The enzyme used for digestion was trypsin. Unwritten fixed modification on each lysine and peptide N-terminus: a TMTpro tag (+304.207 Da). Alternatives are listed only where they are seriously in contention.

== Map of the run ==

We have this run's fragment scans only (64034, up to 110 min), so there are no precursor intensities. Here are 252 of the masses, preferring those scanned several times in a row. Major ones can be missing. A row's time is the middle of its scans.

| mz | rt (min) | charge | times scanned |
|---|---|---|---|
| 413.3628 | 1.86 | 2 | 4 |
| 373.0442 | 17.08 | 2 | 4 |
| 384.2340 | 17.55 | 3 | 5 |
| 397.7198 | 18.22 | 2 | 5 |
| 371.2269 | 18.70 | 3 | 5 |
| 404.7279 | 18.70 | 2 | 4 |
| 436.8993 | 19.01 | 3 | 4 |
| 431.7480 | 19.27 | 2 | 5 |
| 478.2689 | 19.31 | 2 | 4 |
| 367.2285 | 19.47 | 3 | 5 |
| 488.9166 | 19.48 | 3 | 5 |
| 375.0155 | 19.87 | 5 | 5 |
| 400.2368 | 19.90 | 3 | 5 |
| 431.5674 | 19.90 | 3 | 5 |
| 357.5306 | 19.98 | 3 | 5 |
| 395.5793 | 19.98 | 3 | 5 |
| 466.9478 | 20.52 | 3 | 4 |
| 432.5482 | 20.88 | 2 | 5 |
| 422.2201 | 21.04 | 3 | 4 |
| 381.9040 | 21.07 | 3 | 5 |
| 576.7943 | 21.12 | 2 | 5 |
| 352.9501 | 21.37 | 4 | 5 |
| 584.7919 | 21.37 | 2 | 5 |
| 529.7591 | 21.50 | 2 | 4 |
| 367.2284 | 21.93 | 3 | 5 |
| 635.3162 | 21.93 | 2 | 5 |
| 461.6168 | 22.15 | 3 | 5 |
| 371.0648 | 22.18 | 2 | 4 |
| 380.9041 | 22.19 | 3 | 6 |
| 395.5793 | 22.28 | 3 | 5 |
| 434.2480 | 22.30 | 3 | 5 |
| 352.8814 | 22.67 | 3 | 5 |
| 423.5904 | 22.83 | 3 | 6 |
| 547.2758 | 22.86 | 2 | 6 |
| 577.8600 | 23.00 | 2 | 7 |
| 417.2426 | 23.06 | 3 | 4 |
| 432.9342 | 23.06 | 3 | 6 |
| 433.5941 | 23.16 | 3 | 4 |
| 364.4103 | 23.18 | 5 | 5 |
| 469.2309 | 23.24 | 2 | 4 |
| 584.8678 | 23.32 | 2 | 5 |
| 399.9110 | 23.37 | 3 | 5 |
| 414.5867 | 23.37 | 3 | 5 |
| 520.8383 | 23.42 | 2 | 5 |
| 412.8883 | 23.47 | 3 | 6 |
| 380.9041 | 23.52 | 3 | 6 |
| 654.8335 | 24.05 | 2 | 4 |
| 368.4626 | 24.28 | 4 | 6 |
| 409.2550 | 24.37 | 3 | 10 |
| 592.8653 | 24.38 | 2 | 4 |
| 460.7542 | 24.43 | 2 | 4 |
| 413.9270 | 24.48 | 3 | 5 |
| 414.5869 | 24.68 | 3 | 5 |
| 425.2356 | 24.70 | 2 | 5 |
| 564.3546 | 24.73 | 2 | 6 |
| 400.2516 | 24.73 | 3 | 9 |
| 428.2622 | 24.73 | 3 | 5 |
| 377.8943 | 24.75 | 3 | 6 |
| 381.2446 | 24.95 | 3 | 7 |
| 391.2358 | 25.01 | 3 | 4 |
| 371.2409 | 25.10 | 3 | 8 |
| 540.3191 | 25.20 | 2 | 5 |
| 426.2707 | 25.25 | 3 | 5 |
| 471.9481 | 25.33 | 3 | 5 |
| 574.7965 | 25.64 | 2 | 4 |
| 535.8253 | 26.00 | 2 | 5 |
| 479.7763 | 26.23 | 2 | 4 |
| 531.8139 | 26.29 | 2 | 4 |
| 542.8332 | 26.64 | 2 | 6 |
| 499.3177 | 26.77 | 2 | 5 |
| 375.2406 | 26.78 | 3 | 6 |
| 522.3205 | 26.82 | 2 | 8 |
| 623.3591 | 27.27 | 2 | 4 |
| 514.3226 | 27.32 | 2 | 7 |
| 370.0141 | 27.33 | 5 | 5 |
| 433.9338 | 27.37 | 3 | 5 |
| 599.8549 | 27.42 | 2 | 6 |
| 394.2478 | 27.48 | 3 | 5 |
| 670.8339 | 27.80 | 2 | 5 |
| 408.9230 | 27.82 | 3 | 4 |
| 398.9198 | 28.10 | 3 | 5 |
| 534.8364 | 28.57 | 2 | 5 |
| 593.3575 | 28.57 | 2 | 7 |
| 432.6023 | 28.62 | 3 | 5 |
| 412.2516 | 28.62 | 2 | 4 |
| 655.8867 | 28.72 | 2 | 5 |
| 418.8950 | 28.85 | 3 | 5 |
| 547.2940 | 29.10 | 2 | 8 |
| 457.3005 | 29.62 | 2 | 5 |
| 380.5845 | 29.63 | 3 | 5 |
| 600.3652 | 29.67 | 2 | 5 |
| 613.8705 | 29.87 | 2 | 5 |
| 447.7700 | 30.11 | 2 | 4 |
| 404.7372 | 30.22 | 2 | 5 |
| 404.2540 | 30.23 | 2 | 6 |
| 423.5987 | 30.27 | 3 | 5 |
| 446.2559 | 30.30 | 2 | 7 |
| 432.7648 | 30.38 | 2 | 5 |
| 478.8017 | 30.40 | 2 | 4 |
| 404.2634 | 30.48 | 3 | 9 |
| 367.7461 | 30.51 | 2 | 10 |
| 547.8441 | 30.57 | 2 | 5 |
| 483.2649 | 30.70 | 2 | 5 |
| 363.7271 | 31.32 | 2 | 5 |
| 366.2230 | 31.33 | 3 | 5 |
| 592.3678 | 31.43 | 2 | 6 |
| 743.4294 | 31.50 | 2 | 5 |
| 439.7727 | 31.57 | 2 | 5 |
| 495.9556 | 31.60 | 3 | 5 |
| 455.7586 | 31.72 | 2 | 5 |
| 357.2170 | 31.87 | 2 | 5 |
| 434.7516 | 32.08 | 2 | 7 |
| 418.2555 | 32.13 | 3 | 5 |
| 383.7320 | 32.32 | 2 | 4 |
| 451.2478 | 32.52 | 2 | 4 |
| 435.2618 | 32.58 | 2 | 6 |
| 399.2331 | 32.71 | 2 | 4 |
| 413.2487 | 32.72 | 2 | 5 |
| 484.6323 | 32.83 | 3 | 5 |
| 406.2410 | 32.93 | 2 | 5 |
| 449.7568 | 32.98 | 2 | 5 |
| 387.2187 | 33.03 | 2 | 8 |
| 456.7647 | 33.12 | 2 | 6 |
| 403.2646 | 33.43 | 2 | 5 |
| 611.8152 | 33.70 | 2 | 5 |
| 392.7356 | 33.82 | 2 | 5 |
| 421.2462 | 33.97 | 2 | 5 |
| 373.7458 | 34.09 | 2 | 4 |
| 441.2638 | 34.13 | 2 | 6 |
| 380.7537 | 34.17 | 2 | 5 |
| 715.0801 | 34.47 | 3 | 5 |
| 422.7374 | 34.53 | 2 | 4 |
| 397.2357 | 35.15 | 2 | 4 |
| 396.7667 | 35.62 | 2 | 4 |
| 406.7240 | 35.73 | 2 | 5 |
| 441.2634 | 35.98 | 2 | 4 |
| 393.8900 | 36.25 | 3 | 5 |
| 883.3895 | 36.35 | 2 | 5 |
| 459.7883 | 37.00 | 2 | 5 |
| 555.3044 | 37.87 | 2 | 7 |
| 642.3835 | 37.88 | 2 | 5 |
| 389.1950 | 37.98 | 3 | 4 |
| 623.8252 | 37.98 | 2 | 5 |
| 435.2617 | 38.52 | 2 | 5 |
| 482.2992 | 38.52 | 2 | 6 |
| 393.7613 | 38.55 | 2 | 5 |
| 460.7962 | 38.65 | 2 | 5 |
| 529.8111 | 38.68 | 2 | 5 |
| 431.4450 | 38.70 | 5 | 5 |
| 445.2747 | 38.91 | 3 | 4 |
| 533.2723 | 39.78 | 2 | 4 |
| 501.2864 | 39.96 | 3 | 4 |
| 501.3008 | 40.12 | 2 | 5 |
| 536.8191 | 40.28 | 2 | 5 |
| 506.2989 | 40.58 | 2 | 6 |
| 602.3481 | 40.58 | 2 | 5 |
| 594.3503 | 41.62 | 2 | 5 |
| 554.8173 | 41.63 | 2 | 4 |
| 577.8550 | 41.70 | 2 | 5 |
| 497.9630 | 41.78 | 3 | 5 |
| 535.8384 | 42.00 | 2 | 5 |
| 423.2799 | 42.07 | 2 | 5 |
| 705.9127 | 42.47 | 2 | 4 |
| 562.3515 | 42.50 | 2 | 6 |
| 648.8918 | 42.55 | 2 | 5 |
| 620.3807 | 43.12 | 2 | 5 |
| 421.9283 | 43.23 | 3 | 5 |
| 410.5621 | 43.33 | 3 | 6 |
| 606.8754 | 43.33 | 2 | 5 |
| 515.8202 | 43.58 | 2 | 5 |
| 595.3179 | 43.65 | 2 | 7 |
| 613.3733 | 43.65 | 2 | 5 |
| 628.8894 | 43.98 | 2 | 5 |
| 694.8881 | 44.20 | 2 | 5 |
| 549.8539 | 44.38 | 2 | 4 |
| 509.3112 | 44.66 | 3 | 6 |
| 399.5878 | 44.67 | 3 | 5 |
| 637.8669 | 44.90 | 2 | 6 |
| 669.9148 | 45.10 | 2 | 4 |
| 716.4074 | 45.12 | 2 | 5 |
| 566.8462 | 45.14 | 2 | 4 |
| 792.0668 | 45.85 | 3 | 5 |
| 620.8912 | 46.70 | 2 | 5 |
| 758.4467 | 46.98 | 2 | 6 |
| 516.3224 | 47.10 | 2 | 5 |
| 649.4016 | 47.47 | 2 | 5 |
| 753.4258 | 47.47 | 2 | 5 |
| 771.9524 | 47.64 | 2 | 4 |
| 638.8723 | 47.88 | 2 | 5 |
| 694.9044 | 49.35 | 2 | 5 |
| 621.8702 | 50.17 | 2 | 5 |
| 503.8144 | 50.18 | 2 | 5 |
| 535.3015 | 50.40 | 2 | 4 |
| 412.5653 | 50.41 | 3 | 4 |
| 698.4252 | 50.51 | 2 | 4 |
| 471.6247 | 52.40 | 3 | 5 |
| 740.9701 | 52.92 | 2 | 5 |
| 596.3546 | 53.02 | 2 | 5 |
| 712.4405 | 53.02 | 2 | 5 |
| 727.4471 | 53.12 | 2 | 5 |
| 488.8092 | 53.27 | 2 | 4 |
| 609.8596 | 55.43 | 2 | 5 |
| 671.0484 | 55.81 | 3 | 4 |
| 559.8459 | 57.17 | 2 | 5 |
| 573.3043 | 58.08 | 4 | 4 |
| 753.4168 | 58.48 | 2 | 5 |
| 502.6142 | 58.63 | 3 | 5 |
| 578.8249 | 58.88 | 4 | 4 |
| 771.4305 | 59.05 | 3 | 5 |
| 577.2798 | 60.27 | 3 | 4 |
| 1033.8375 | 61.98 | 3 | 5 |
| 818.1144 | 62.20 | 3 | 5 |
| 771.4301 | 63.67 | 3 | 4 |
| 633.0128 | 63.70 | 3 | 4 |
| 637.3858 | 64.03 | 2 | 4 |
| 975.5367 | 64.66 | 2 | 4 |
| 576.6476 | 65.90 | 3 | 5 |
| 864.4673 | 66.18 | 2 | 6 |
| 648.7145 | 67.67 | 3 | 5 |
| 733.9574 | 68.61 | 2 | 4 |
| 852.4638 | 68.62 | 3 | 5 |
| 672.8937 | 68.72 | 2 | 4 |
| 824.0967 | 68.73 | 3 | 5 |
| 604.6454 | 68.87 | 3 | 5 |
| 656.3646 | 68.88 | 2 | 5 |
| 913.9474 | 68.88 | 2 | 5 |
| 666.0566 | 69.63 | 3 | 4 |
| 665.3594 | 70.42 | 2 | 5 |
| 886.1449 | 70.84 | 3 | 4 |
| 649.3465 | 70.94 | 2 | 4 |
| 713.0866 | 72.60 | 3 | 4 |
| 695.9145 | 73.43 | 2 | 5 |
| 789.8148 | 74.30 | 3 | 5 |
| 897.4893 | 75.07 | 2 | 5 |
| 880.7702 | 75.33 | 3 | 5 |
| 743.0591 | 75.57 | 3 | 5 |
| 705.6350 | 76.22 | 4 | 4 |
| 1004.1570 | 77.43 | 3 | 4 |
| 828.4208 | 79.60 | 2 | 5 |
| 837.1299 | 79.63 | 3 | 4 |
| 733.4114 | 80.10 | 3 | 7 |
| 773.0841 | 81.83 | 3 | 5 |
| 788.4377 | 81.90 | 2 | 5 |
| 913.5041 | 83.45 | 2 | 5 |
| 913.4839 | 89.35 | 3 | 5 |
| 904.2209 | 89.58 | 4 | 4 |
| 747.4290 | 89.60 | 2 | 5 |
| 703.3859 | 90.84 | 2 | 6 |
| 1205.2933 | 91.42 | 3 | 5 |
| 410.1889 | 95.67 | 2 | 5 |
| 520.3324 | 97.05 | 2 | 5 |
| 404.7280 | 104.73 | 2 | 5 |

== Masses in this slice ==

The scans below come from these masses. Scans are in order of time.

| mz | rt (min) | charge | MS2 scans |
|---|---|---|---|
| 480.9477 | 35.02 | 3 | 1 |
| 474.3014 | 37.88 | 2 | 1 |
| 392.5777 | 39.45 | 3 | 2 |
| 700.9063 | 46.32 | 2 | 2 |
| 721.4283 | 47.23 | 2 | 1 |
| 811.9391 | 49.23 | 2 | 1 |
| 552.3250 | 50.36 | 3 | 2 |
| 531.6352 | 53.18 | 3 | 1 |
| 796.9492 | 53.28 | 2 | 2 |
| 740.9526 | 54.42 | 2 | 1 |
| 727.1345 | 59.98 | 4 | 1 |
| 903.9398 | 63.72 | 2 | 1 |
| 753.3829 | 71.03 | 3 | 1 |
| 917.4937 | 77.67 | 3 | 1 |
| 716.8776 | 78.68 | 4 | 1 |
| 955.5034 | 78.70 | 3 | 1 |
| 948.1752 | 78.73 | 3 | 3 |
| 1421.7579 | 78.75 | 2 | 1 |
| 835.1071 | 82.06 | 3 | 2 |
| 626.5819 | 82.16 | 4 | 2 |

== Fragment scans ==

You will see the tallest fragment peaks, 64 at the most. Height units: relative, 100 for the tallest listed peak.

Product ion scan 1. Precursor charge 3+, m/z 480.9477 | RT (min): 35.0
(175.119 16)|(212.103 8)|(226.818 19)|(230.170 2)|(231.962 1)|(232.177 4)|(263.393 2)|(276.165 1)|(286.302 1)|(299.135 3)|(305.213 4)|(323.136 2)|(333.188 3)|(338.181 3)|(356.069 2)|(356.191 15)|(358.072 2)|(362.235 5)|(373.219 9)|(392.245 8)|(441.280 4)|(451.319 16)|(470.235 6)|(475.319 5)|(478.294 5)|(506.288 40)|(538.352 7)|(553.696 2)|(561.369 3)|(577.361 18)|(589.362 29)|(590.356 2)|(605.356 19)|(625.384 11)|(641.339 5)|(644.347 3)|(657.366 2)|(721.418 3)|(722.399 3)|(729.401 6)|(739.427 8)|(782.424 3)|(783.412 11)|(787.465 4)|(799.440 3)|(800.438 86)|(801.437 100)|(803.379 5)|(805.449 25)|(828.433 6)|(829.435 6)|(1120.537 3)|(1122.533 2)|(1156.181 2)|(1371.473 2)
Proposed peptides:
#1 SNVPNSSK [firm, 99%]
Peak annotations: 506.29 (b2+), 605.36 (b3+), 577.36 (a3+), 451.32 (y1+), 625.38 (y3+), 739.43 (y4+), 392.25 (b1+), 538.35 (y2+), 478.29 (a2+), 305.21 (whole tag), 722.40 (y4-NH3+), 299.14 (int PNS), 721.42 (y4-H2O+)

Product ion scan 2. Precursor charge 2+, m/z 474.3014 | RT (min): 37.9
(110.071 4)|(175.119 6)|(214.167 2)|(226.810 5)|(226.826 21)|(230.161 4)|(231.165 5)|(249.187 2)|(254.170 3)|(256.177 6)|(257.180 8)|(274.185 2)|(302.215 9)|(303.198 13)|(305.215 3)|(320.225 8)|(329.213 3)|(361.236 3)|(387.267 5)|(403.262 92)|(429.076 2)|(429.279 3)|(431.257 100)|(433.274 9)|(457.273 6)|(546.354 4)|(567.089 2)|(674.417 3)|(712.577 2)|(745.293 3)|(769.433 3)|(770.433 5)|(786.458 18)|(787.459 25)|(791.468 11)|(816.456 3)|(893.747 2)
Proposed peptides:
#1 AGAGLVR [speculative, 20%]
#2 AGAGIVR [speculative, 20%]
Peak annotations, assuming the first: 433.27 (b2+), 175.12 (y1+), 256.18 (y2-H2O+), 387.27 (y3+), 305.22 (whole tag), 674.42 (b5+), 274.19 (y2+)

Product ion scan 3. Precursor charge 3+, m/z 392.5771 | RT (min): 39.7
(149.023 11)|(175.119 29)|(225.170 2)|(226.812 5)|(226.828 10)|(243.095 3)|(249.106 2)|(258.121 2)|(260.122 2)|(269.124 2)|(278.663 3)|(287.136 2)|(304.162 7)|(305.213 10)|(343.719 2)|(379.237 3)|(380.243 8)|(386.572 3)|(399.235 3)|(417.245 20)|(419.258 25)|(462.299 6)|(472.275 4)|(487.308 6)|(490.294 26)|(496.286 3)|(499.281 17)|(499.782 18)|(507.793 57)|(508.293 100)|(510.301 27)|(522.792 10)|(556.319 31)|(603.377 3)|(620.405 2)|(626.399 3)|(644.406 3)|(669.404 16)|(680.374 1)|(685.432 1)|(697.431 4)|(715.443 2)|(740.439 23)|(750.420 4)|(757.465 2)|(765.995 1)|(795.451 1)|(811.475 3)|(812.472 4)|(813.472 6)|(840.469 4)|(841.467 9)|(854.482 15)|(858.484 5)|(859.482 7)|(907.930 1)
Proposed peptides:
#1 NAIRLER [firm, 99%]
Peak annotations: 556.32 (y4-NH3+), 175.12 (y1+), 490.29 (b2+), 419.26 (b1+), 740.44 (y6-NH3+), 417.25 (y3+), 669.40 (y5-NH3+), 305.21 (whole tag), 380.24 (b4++), 304.16 (y2+), 462.30 (a2+), 379.24 (y6++), 278.66 (y4-NH3++), 386.57 (precursor-H2O+++), 603.38 (b3+), 399.24 (y3-H2O+), 343.72 (y5++), 287.14 (y2-NH3+), 757.47 (y6+)

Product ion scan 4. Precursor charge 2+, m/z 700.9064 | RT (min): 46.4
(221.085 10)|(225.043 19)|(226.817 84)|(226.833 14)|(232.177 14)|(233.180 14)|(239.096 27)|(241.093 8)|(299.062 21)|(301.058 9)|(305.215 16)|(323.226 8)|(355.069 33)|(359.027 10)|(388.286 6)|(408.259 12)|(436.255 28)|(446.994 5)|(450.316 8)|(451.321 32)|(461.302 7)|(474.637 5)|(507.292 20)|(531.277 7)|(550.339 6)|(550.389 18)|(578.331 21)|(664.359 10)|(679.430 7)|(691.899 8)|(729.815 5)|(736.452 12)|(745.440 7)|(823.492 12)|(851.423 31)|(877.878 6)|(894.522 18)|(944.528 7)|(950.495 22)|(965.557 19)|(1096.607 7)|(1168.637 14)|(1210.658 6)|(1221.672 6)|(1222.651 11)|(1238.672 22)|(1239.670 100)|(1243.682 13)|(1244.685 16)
Proposed peptides:
#1 MAASGEVK [firm, 99%]
Peak annotations: 451.32 (y1+), 851.42 (b6+), 436.26 (b1+), 950.50 (b7+), 578.33 (b3+), 507.29 (b2+), 965.56 (y7+), 550.39 (y2+), 894.52 (y6+), 305.22 (whole tag), 736.45 (y4+), 408.26 (a1+), 823.49 (y5+), 691.90 (precursor-H2O++), 679.43 (y3+), 550.34 (a3+)

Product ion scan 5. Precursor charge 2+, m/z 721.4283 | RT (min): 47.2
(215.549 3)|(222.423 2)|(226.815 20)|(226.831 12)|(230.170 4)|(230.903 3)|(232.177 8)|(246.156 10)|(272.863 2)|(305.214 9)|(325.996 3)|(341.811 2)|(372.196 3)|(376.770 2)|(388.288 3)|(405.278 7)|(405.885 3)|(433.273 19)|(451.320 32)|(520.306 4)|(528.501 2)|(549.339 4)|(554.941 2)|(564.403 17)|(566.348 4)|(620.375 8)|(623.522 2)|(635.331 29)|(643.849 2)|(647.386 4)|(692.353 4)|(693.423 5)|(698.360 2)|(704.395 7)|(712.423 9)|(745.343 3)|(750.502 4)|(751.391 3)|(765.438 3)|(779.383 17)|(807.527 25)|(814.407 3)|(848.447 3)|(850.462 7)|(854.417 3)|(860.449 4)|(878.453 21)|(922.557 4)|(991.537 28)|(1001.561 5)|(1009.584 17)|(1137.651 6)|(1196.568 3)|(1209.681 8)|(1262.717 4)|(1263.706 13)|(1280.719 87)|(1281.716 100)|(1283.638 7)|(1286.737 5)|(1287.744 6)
Proposed peptides:
#1 QSDGSVLK [firm, 99%]
Peak annotations: 451.32 (y1+), 635.33 (b3+), 991.54 (b7+), 807.53 (y5+), 878.45 (b6+), 433.27 (b1+), 564.40 (y2+), 1009.58 (y7+), 779.38 (b5+), 712.42 (precursor-H2O++), 305.21 (whole tag), 850.46 (a6+), 405.28 (a1+), 860.45 (b6-H2O+), 922.56 (y6+), 750.50 (y4+), 692.35 (b4+), 520.31 (b2+), 751.39 (a5+)

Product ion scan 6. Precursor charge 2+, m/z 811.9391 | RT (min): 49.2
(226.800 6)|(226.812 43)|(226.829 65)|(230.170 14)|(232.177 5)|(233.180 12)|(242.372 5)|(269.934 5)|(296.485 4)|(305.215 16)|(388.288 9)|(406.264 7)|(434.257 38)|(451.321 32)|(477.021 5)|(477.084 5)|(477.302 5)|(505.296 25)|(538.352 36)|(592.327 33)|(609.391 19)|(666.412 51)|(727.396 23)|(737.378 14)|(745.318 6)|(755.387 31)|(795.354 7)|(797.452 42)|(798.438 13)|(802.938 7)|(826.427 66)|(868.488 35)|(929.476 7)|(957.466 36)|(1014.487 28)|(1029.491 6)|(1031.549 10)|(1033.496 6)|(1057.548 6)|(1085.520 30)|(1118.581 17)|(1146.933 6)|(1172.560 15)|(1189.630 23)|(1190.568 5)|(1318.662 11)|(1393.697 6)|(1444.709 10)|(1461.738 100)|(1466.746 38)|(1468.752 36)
Proposed peptides:
#1 EASYAMGASK [firm, 99%]
Peak annotations: 826.43 (b5+), 666.41 (y4+), 797.45 (y5+), 434.26 (b1+), 538.35 (y2+), 957.47 (b6+), 868.49 (y6+), 592.33 (b3+), 451.32 (y1+), 755.39 (b4+), 1085.52 (b8+), 1014.49 (b7+), 505.30 (b2+), 727.40 (a4+), 1189.63 (y9+), 609.39 (y3+), 1118.58 (y8+), 305.22 (whole tag), 1172.56 (b9+), 737.38 (b4-H2O+), 1031.55 (y7+), 406.26 (a1+), 929.48 (a6+), 802.94 (precursor-H2O++), 477.30 (a2+)

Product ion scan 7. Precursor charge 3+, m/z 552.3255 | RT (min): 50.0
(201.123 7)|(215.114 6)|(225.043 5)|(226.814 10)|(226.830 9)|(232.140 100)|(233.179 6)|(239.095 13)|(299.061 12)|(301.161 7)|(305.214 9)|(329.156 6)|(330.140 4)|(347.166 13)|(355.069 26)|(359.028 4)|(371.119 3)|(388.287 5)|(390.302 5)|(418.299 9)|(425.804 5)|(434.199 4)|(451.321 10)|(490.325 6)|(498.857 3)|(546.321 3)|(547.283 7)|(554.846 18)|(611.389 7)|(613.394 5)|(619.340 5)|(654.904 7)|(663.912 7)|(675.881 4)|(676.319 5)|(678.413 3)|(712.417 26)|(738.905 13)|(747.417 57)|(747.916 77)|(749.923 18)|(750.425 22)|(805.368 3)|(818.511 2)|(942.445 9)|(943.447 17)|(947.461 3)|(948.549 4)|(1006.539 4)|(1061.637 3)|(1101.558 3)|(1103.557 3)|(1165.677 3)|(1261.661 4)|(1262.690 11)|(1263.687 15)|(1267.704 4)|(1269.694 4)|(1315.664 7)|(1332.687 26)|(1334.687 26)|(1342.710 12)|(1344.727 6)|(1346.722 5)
Proposed peptides:
#1 IKEELSN[Deamidated]GR [firm, 99%]
Peak annotations: 232.14 (y2+), 712.42 (b7++), 554.85 (b4++), 347.17 (y3+), 305.21 (whole tag), 418.30 (b1+), 547.28 (y5+), 654.90 (b6++), 611.39 (b5++), 215.11 (y2-NH3+), 490.33 (b3++), 329.16 (y3-H2O+), 619.34 (y8++), 390.30 (a1+), 676.32 (y6+), 425.80 (b2++), 330.14 (y3-NH3+), 434.20 (y4+), 546.32 (precursor-H2O+++), 805.37 (y7+)

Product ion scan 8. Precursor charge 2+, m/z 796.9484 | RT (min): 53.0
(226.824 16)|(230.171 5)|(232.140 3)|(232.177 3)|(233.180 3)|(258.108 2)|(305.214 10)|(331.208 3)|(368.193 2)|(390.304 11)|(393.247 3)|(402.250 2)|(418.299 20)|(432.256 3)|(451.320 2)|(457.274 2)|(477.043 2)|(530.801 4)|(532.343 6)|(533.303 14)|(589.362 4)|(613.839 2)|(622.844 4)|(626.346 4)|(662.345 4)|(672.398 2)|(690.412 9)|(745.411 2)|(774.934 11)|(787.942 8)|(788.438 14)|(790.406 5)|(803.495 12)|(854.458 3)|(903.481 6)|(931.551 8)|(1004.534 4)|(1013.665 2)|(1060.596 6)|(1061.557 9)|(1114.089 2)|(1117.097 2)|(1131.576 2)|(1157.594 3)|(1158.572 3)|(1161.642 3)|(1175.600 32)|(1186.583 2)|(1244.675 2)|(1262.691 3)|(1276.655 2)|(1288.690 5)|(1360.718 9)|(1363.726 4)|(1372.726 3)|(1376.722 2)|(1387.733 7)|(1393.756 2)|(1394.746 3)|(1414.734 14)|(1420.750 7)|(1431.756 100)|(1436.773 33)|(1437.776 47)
Proposed peptides:
#1 INGTLQETTVGR [firm, 99%]
Peak annotations: 1175.60 (y11+), 418.30 (b1+), 788.44 (precursor-NH3++), 533.30 (y5+), 803.50 (b5+), 390.30 (a1+), 305.21 (whole tag), 1061.56 (y10+), 690.41 (b4+), 931.55 (b6+), 787.94 (precursor-H2O++), 903.48 (y8+), 532.34 (b2+), 1060.60 (b7+), 790.41 (y7+), 1004.53 (y9+), 662.35 (y6+), 589.36 (b3+), 232.14 (y2+), 1158.57 (y11-NH3+), 432.26 (y4+), 331.21 (y3+), 1262.69 (b9+), 1157.59 (y11-H2O+), 1161.64 (b8+), 1244.68 (b9-H2O+), 672.40 (b4-H2O+)

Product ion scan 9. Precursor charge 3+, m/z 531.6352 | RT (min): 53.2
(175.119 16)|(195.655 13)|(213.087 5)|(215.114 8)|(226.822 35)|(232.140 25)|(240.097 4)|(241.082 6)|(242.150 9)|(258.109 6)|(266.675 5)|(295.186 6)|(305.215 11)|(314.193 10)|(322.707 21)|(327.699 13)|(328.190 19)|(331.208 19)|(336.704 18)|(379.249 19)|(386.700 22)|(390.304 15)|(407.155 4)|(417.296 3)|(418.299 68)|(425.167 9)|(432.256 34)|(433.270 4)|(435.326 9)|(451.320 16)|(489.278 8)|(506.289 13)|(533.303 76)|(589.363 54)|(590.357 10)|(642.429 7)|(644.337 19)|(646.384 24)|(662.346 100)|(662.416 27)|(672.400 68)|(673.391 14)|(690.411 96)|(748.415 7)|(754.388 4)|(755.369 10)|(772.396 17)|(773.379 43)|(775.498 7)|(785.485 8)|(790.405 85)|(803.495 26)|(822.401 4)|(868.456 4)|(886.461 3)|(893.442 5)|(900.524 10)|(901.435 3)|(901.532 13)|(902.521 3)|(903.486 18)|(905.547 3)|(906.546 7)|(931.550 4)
The same neutral mass as scan 8, at another charge and at about the same time. Recurring here: scan 8's b6+, y2+, y3+, y4+, y5+, y6+, y7+ and y8+.
Proposed peptides:
#1 INGTLQETTVGR [firm, 99%]
Peak annotations: 662.35 (y6+), 690.41 (b4+), 790.41 (y7+), 533.30 (y5+), 418.30 (b1+), 672.40 (b4-H2O+), 589.36 (b3+), 773.38 (y7-NH3+), 432.26 (y4+), 662.42 (a4+), 803.50 (b5+), 232.14 (y2+), 386.70 (y7-H2O++), 644.34 (y6-H2O+), 331.21 (y3+), 903.49 (y8+), 772.40 (y7-H2O+), 175.12 (y1+), 390.30 (a1+), 305.22 (whole tag), 242.15 (int LQ), 215.11 (y2-NH3+), 785.49 (b5-H2O+), 775.50 (a5+), 258.11 (int QE), 240.10 (int QE-H2O), 931.55 (b6+), 886.46 (y8-NH3+)

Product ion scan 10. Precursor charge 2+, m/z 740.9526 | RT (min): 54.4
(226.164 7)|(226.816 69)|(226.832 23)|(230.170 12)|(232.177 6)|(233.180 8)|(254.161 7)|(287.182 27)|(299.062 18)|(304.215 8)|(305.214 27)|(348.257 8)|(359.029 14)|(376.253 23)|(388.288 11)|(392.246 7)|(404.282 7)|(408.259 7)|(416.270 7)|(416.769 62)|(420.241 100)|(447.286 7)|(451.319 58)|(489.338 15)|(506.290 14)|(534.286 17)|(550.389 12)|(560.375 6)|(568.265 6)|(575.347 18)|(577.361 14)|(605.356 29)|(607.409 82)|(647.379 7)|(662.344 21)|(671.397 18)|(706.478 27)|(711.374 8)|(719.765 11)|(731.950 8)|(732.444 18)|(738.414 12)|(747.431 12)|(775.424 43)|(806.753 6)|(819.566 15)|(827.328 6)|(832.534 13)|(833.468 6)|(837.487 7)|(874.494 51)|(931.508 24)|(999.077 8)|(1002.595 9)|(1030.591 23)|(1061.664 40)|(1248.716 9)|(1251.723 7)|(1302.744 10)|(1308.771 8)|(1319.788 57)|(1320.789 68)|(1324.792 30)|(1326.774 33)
Proposed peptides:
#1 N[Deamidated]NQLVGVK [firm, 99%]
Peak annotations: 420.24 (b1+), 607.41 (y3+), 451.32 (y1+), 874.49 (b5+), 775.42 (b4+), 1061.66 (y7+), 706.48 (y4+), 305.21 (whole tag), 931.51 (b6+), 1030.59 (b7+), 662.34 (b3+), 732.44 (precursor-NH3++), 534.29 (b2+), 819.57 (y5+), 506.29 (a2+), 747.43 (a4+), 550.39 (y2+), 1002.60 (a7+), 731.95 (precursor-H2O++), 392.25 (a1+)

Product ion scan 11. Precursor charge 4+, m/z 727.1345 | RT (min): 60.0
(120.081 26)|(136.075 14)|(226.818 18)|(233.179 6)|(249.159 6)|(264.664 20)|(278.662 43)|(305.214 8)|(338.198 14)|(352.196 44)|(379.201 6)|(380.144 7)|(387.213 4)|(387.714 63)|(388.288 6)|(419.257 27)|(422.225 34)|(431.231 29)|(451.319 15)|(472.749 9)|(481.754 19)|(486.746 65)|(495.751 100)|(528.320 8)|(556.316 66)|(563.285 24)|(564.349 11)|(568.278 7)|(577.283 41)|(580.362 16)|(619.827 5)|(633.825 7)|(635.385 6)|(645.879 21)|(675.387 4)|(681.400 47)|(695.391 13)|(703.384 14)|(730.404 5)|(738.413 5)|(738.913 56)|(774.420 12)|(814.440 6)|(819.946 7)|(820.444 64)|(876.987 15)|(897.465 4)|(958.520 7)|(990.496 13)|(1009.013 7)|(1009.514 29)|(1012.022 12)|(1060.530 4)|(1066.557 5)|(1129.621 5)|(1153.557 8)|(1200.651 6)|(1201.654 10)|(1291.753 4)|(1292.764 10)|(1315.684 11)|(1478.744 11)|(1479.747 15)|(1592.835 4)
Proposed peptides:
#1 NHFASEYIYN[Deamidated]AYKDEK [firm, 99%]
Peak annotations: 495.75 (b6++), 556.32 (b2+), 486.75 (b6-H2O++), 820.44 (y8++), 387.71 (b4++), 738.91 (y7++), 681.40 (y6++), 352.20 (b3++), 278.66 (b2++), 577.28 (b7++), 422.23 (b5-H2O++), 431.23 (b5++), 419.26 (b1+), 120.08 (imm(F)), 645.88 (y5++), 580.36 (y2+), 876.99 (y9++), 451.32 (y1+), 703.38 (b3+), 136.08 (imm(Y)), 695.39 (y3+), 990.50 (b6+), 774.42 (b4+), 564.35 (y4++), 1153.56 (b7+), 528.32 (a2+), 305.21 (whole tag), 380.14 (int SEY), 633.83 (b8++), 568.28 (b7-H2O++), 958.52 (y10++), 379.20 (b4-NH3++), 1066.56 (y12++), 730.40 (y7-NH3++), 675.39 (a3+)

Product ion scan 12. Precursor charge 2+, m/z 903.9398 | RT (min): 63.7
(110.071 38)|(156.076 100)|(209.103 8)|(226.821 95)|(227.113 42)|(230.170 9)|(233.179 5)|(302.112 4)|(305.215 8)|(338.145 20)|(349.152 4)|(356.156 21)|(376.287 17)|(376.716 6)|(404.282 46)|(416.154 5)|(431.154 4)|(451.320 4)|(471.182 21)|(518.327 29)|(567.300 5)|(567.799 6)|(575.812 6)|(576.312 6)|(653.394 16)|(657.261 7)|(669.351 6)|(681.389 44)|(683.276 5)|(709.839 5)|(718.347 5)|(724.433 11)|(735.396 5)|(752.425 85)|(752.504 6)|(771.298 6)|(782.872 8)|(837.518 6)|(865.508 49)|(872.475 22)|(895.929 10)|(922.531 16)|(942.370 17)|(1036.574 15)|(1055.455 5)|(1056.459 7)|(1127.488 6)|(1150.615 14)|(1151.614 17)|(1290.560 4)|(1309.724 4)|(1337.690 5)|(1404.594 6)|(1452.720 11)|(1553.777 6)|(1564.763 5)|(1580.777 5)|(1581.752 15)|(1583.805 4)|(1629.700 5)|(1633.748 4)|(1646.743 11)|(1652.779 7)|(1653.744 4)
Proposed peptides:
#1 VNYAIGNNWDEAH [firm, 99%]
Peak annotations: 156.08 (y1+), 752.43 (b4+), 865.51 (b5+), 404.28 (b1+), 681.39 (b3+), 227.11 (y2+), 110.07 (imm(H)), 518.33 (b2+), 356.16 (y3+), 471.18 (y4+), 338.15 (y3-H2O+), 1151.61 (b8+ M+1), 942.37 (y8+), 376.29 (a1+), 922.53 (b6+), 653.39 (a3+), 1036.57 (b7+), 1150.62 (b8+), 724.43 (a4+), 209.10 (y2-H2O+), 305.22 (whole tag), 657.26 (y5+), 771.30 (y6+), 837.52 (a5+), 416.15 (int NWD), 735.40 (b4-NH3+), 1580.78 (b11+), 1055.46 (y9+), 349.15 (int NYA), 302.11 (int WD), 431.15 (int WDE)

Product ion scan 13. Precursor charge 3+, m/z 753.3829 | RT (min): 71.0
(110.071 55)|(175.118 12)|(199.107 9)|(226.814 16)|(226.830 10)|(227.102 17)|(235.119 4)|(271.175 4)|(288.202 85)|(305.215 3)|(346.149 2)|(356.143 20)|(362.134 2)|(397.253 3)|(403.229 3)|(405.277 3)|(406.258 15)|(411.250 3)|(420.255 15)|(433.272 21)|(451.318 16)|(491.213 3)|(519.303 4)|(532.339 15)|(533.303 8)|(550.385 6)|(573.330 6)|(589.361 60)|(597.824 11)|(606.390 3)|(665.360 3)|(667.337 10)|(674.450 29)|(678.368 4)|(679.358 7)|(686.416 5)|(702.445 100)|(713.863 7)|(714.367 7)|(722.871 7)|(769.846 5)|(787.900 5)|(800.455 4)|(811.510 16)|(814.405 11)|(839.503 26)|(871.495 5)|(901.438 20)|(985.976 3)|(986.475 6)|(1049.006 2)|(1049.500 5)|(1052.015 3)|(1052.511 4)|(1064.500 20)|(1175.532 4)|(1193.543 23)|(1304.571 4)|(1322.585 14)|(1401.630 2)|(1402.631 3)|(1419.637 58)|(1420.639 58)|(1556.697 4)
Proposed peptides:
#1 QVGLHPEEYSFYTDLR [firm, 99%]
Peak annotations: 702.45 (b4+), 288.20 (y2+), 589.36 (b3+), 1419.64 (y11+), 1420.64 (y11+ M+1), 110.07 (imm(H)), 674.45 (a4+), 839.50 (b5+), 1193.54 (y9+), 433.27 (b1+), 1064.50 (y8+), 356.14 (int PEE), 901.44 (y7+), 227.10 (int PE), 811.51 (a5+), 420.26 (b5++), 532.34 (b2+), 1322.59 (y10+), 175.12 (y1+), 814.41 (y6+), 597.82 (b8++), 667.34 (y5+), 199.11 (int PE-CO), 533.30 (b7++), 679.36 (b9++), 714.37 (b10-H2O++ M+1), 722.87 (b10++), 713.86 (b10-H2O++), 986.48 (b14++ M+1), 769.85 (y12-H2O++), 271.18 (y2-NH3+), 235.12 (int HP), 1304.57 (y10-H2O+), 1556.70 (y12+), 1175.53 (y9-H2O+), 985.98 (b14++), 411.25 (b5-H2O++), 1402.63 (y11-H2O+ M+1), 405.28 (a1+), 305.22 (whole tag), 403.23 (y3+), 1401.63 (y11-H2O+)

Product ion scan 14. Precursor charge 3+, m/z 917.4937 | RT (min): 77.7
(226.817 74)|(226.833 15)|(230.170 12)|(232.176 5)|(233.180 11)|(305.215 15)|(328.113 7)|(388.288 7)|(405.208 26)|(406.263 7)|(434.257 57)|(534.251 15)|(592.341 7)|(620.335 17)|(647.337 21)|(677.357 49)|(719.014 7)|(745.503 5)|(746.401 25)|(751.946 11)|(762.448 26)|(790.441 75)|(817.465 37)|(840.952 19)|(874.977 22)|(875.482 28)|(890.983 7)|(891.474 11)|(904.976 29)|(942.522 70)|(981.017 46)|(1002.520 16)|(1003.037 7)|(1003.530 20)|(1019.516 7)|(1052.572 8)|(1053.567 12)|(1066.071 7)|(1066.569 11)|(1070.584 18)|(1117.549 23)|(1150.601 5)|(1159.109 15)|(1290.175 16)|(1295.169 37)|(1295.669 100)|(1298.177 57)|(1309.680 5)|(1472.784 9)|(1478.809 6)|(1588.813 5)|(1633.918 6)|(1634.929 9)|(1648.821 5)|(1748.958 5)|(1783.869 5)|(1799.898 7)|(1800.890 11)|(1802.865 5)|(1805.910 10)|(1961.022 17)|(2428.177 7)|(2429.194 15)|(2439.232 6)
Proposed peptides:
#1 EWGLPDDMKQPVVIETER [firm, 99%]
Peak annotations: 790.44 (b4+), 942.52 (y8+), 434.26 (b1+), 677.36 (b3+), 981.02 (y14++), 817.47 (y11++), 904.98 (b10++), 875.48 (y12++ M+1), 405.21 (y3+), 762.45 (a4+), 746.40 (y6+), 1117.55 (b7+), 874.98 (y12++), 647.34 (y5+), 840.95 (b9++), 1070.58 (y9+), 1961.02 (y14+), 620.34 (b2+), 1002.52 (b6+), 305.22 (whole tag), 534.25 (y4+), 1159.11 (y17++), 1066.57 (y16++ M+1), 751.95 (y10++), 1634.93 (y11+ M+1), 1052.57 (b13++), 1003.04 (b12++), 592.34 (a2+), 1066.07 (y16++), 406.26 (a1+), 1019.52 (int PDDMKQ), 328.11 (int PDD), 1633.92 (y11+), 1748.96 (y12+), 1150.60 (y17-NH3++)

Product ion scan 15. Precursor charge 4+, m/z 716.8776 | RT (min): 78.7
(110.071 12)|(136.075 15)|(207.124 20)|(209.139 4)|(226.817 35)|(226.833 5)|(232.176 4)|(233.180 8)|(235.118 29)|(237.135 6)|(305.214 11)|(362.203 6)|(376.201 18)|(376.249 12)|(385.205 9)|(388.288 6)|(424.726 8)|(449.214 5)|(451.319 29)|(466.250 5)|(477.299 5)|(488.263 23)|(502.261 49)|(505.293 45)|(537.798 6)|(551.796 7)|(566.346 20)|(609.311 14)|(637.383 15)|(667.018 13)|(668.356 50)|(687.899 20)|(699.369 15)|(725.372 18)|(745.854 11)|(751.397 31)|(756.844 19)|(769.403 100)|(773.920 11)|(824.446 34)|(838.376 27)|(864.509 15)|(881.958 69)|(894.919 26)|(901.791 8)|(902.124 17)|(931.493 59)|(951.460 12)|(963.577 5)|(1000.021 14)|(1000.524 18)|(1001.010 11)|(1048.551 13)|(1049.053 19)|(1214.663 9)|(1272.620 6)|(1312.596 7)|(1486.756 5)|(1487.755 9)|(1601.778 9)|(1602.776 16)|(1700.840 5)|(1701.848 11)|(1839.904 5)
Proposed peptides:
#1 AEYTPHVDTGDYIIVLNADK plus a sodium ion in place of a proton (+21.982 Da), site not determined [good, 90%]
Peak annotations: 769.40 (b4+), 881.96 (y13++), 931.49 (y14++), 668.36 (b3+), 502.26 (b6++), 505.29 (b2+), 824.45 (y12++), 751.40 (b4-H2O+), 235.12 (int PH), 451.32 (y1+), 838.38 (b12++), 894.92 (b13++), 566.35 (y2+), 207.12 (int PH-CO), 756.84 (b11++), 1049.05 (y16++ M+1), 1000.52 (y15++ M+1), 864.51 (y5+), 136.08 (imm(Y)), 699.37 (y16+++), 637.38 (y3+), 609.31 (b8++), 1000.02 (y15++), 667.02 (y15+++), 1048.55 (y16++), 951.46 (b14++), 376.25 (b1+), 110.07 (imm(H)), 305.21 (whole tag), 773.92 (y11++), 551.80 (b7++), 237.14 (int HV), 477.30 (a2+), 963.58 (y6+), 449.21 (int PHVD), 209.14 (int HV-CO)

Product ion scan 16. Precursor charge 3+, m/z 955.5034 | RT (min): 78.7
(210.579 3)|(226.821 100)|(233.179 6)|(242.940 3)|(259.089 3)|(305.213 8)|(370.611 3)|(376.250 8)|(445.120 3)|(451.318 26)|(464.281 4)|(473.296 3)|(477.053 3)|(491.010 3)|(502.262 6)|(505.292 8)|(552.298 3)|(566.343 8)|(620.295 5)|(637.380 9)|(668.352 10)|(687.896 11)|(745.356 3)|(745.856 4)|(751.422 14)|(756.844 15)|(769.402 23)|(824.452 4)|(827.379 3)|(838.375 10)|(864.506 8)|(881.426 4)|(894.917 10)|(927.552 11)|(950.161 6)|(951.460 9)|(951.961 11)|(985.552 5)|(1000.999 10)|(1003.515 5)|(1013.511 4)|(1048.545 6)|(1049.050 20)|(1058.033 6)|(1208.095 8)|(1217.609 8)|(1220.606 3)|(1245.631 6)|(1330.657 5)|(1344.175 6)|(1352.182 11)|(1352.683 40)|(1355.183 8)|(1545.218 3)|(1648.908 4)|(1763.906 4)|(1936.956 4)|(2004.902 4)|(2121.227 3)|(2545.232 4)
Same neutral mass as scan 15, at another charge and at about the same time. Shared peaks include scan 15's b13++, b14++, y1+, y2+, y3+, y5+, y12++ and y16++.
Proposed peptides:
#1 AEYTPHVDTGDYIIVLNADK plus a sodium ion in place of a proton (+21.982 Da), site not determined [good, 90%]
Peak annotations: 451.32 (y1+), 769.40 (b4+), 756.84 (b11++), 751.42 (y4+), 951.96 (b14++ M+1), 838.38 (b12++), 668.35 (b3+), 894.92 (b13++), 1001.00 (b15++), 951.46 (b14++), 637.38 (y3+), 376.25 (b1+), 864.51 (y5+), 1217.61 (b8+), 305.21 (whole tag), 566.34 (y2+), 505.29 (b2+), 1048.55 (y16++), 502.26 (b6++), 1003.52 (b6+), 824.45 (y12++)

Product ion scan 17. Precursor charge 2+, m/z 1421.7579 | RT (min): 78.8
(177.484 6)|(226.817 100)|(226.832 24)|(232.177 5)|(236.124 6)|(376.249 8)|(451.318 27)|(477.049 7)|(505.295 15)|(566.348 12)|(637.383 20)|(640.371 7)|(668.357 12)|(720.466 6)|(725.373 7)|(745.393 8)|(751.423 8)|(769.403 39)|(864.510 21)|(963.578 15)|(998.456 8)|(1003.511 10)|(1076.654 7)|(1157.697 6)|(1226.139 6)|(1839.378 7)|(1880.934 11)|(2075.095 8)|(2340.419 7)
Compared with scan 15, this peptide measures about 21.98 Da lighter. Recurring here: scan 15's b2+, b3+, b4+, y1+, y2+, y3+, y5+ and y6+.
Proposed peptides:
#1 AEYTPHVDTGDYIIVLNADK [firm, 99%]
Peak annotations: 769.40 (b4+), 451.32 (y1+), 864.51 (y5+), 637.38 (y3+), 963.58 (y6+), 505.30 (b2+), 668.36 (b3+), 566.35 (y2+), 1003.51 (b6+), 751.42 (y4+), 376.25 (b1+), 1076.65 (y7+)

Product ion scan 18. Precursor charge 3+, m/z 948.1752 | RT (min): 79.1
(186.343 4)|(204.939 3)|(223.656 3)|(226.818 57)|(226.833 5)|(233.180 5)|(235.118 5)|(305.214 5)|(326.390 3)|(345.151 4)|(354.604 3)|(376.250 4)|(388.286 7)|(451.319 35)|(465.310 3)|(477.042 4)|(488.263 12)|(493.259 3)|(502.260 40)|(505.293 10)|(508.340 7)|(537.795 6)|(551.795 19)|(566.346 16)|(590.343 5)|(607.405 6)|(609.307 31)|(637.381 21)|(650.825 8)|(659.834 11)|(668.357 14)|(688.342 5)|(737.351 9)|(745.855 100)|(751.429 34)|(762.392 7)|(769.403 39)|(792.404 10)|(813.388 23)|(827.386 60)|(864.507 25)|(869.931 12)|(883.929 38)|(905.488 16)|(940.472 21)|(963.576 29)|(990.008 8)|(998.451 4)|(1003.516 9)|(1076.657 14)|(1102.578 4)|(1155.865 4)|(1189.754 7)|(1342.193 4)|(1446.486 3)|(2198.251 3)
Same neutral mass as scan 17, at another charge and at about the same time. Shared peaks include that scan's b6+, y1+, y2+, y3+, y4+, y5+, y6+ and y7+.
Proposed peptides:
#1 AEYTPHVDTGDYIIVLNADK [firm, 99%]
Peak annotations: 745.86 (b11++), 827.39 (b12++), 502.26 (b6++), 769.40 (b4+), 883.93 (b13++), 451.32 (y1+), 751.43 (y4+), 609.31 (b8++), 963.58 (y6+), 864.51 (y5+), 637.38 (y3+), 940.47 (b14++), 551.80 (b7++), 566.35 (y2+), 668.36 (b3+), 1076.66 (y7+), 659.83 (b9++), 505.29 (b2+), 1003.52 (b6+), 990.01 (b15++), 650.83 (b9-H2O++), 1189.75 (y8+), 305.21 (whole tag), 235.12 (int PH), 688.34 (b10++), 376.25 (b1+), 1102.58 (b7+), 493.26 (b6-H2O++)

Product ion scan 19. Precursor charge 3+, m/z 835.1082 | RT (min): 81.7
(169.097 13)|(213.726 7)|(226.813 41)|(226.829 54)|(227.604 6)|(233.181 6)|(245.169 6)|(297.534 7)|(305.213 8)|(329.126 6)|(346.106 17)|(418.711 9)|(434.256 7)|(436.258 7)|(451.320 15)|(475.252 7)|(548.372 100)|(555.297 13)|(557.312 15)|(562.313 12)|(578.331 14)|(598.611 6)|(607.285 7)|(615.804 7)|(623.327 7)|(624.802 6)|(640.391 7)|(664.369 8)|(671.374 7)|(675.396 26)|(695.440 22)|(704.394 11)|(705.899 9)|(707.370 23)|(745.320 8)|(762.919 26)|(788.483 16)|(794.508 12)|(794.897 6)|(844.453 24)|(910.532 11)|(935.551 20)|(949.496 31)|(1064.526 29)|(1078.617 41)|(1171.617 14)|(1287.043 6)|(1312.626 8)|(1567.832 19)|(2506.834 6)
Proposed peptides:
#1 MAAEEIDM[Oxidation]TLPAFSQPK [firm, 99%]
Peak annotations: 548.37 (y2+), 1078.62 (y7+), 949.50 (b6+), 1064.53 (b7+), 707.37 (b4+), 451.32 (y1+), 578.33 (b3+), 910.53 (y5+), 1312.63 (b9+), 305.21 (whole tag), 436.26 (b1+)

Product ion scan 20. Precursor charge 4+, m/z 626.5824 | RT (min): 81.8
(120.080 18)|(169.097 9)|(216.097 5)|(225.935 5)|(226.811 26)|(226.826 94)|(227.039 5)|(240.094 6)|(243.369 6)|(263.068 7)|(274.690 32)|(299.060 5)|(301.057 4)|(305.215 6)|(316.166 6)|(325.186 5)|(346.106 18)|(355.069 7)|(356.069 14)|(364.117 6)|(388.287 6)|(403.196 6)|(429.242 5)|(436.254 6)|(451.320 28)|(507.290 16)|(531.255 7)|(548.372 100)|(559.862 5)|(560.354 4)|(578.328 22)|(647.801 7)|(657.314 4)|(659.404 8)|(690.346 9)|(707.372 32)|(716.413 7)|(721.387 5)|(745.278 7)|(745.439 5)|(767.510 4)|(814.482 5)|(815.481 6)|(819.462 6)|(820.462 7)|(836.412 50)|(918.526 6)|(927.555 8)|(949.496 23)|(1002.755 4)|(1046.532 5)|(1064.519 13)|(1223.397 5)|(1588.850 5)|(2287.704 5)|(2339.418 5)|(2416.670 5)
Same neutral mass as scan 19, at another charge and at about the same time. The peaks in common include scan 19's b1+, b3+, b4+, b6+, b7+, y1+ and y2+.
Proposed peptides:
#1 MAAEEIDM[Oxidation]TLPAFSQPK [firm, 99%]
Peak annotations: 548.37 (y2+), 836.41 (b5+), 274.69 (y2++), 707.37 (b4+), 451.32 (y1+), 949.50 (b6+), 578.33 (b3+), 346.11 (int DM[Oxidation]T-H2O), 120.08 (imm(F)), 507.29 (b2+), 1064.52 (b7+), 169.10 (int PA), 659.40 (y3-NH3+), 531.26 (int PAFSQ), 263.07 (int DM[Oxidation]), 305.22 (whole tag), 316.17 (int PAF), 436.25 (b1+), 364.12 (int DM[Oxidation]T), 403.20 (int PAFS), 216.10 (int SQ)

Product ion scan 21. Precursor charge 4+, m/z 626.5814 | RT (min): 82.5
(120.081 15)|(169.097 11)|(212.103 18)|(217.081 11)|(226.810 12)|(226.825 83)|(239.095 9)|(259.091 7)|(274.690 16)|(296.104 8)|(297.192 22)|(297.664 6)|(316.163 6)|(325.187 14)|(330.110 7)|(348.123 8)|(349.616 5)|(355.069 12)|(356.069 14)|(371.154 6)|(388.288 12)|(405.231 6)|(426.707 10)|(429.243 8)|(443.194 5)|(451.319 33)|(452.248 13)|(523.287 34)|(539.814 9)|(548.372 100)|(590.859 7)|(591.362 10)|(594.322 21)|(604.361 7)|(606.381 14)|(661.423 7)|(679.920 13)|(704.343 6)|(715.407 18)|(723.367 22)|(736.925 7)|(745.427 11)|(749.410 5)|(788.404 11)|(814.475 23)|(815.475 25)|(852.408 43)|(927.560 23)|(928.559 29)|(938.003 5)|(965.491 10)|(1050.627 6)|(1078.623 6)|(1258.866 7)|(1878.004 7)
Same precursor as scan 20. A modification may sit on another residue here, which would move the fragments between the two sites. Recurring here: that scan's y1+, y2+ and y2++.
Proposed peptides:
#1 M[Oxidation]AAEEIDMTLPAFSQPK [firm, 99%]
Peak annotations: 548.37 (y2+), 852.41 (b5+), 523.29 (b2+), 451.32 (y1+), 723.37 (b4+), 594.32 (b3+), 274.69 (y2++), 120.08 (imm(F)), 452.25 (b1+), 965.49 (b6+), 539.81 (y7++), 348.12 (int DMT), 330.11 (int DMT-H2O), 1078.62 (y7+), 316.16 (int PAF)

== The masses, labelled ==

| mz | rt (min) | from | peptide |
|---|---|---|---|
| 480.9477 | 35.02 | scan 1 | SNVPNSSK |
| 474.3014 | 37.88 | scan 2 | AGAGLVR (only a guess) |
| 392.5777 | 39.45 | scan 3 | NAIRLER |
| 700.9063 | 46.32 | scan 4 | MAASGEVK |
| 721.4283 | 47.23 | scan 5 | QSDGSVLK |
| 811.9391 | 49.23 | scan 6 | EASYAMGASK |
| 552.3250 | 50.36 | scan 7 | IKEELSN[Deamidated]GR |
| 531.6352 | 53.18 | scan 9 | INGTLQETTVGR |
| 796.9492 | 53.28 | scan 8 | INGTLQETTVGR |
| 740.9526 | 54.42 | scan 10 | N[Deamidated]NQLVGVK |
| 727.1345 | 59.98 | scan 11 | NHFASEYIYN[Deamidated]AYKDEK |
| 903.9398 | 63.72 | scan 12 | VNYAIGNNWDEAH |
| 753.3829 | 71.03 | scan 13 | QVGLHPEEYSFYTDLR |
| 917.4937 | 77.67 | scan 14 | EWGLPDDMKQPVVIETER |
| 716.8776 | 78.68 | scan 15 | AEYTPHVDTGDYIIVLNADK and a sodium ion in place of a proton (+21.982 Da), position not fixed by the fragments |
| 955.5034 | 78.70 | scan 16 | AEYTPHVDTGDYIIVLNADK with a sodium ion in place of a proton (+21.982 Da); the site is not settled |
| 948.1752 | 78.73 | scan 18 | AEYTPHVDTGDYIIVLNADK |
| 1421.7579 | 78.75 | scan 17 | AEYTPHVDTGDYIIVLNADK |
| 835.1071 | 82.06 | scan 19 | MAAEEIDM[Oxidation]TLPAFSQPK |
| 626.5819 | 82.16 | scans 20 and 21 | MAAEEIDM[Oxidation]TLPAFSQPK |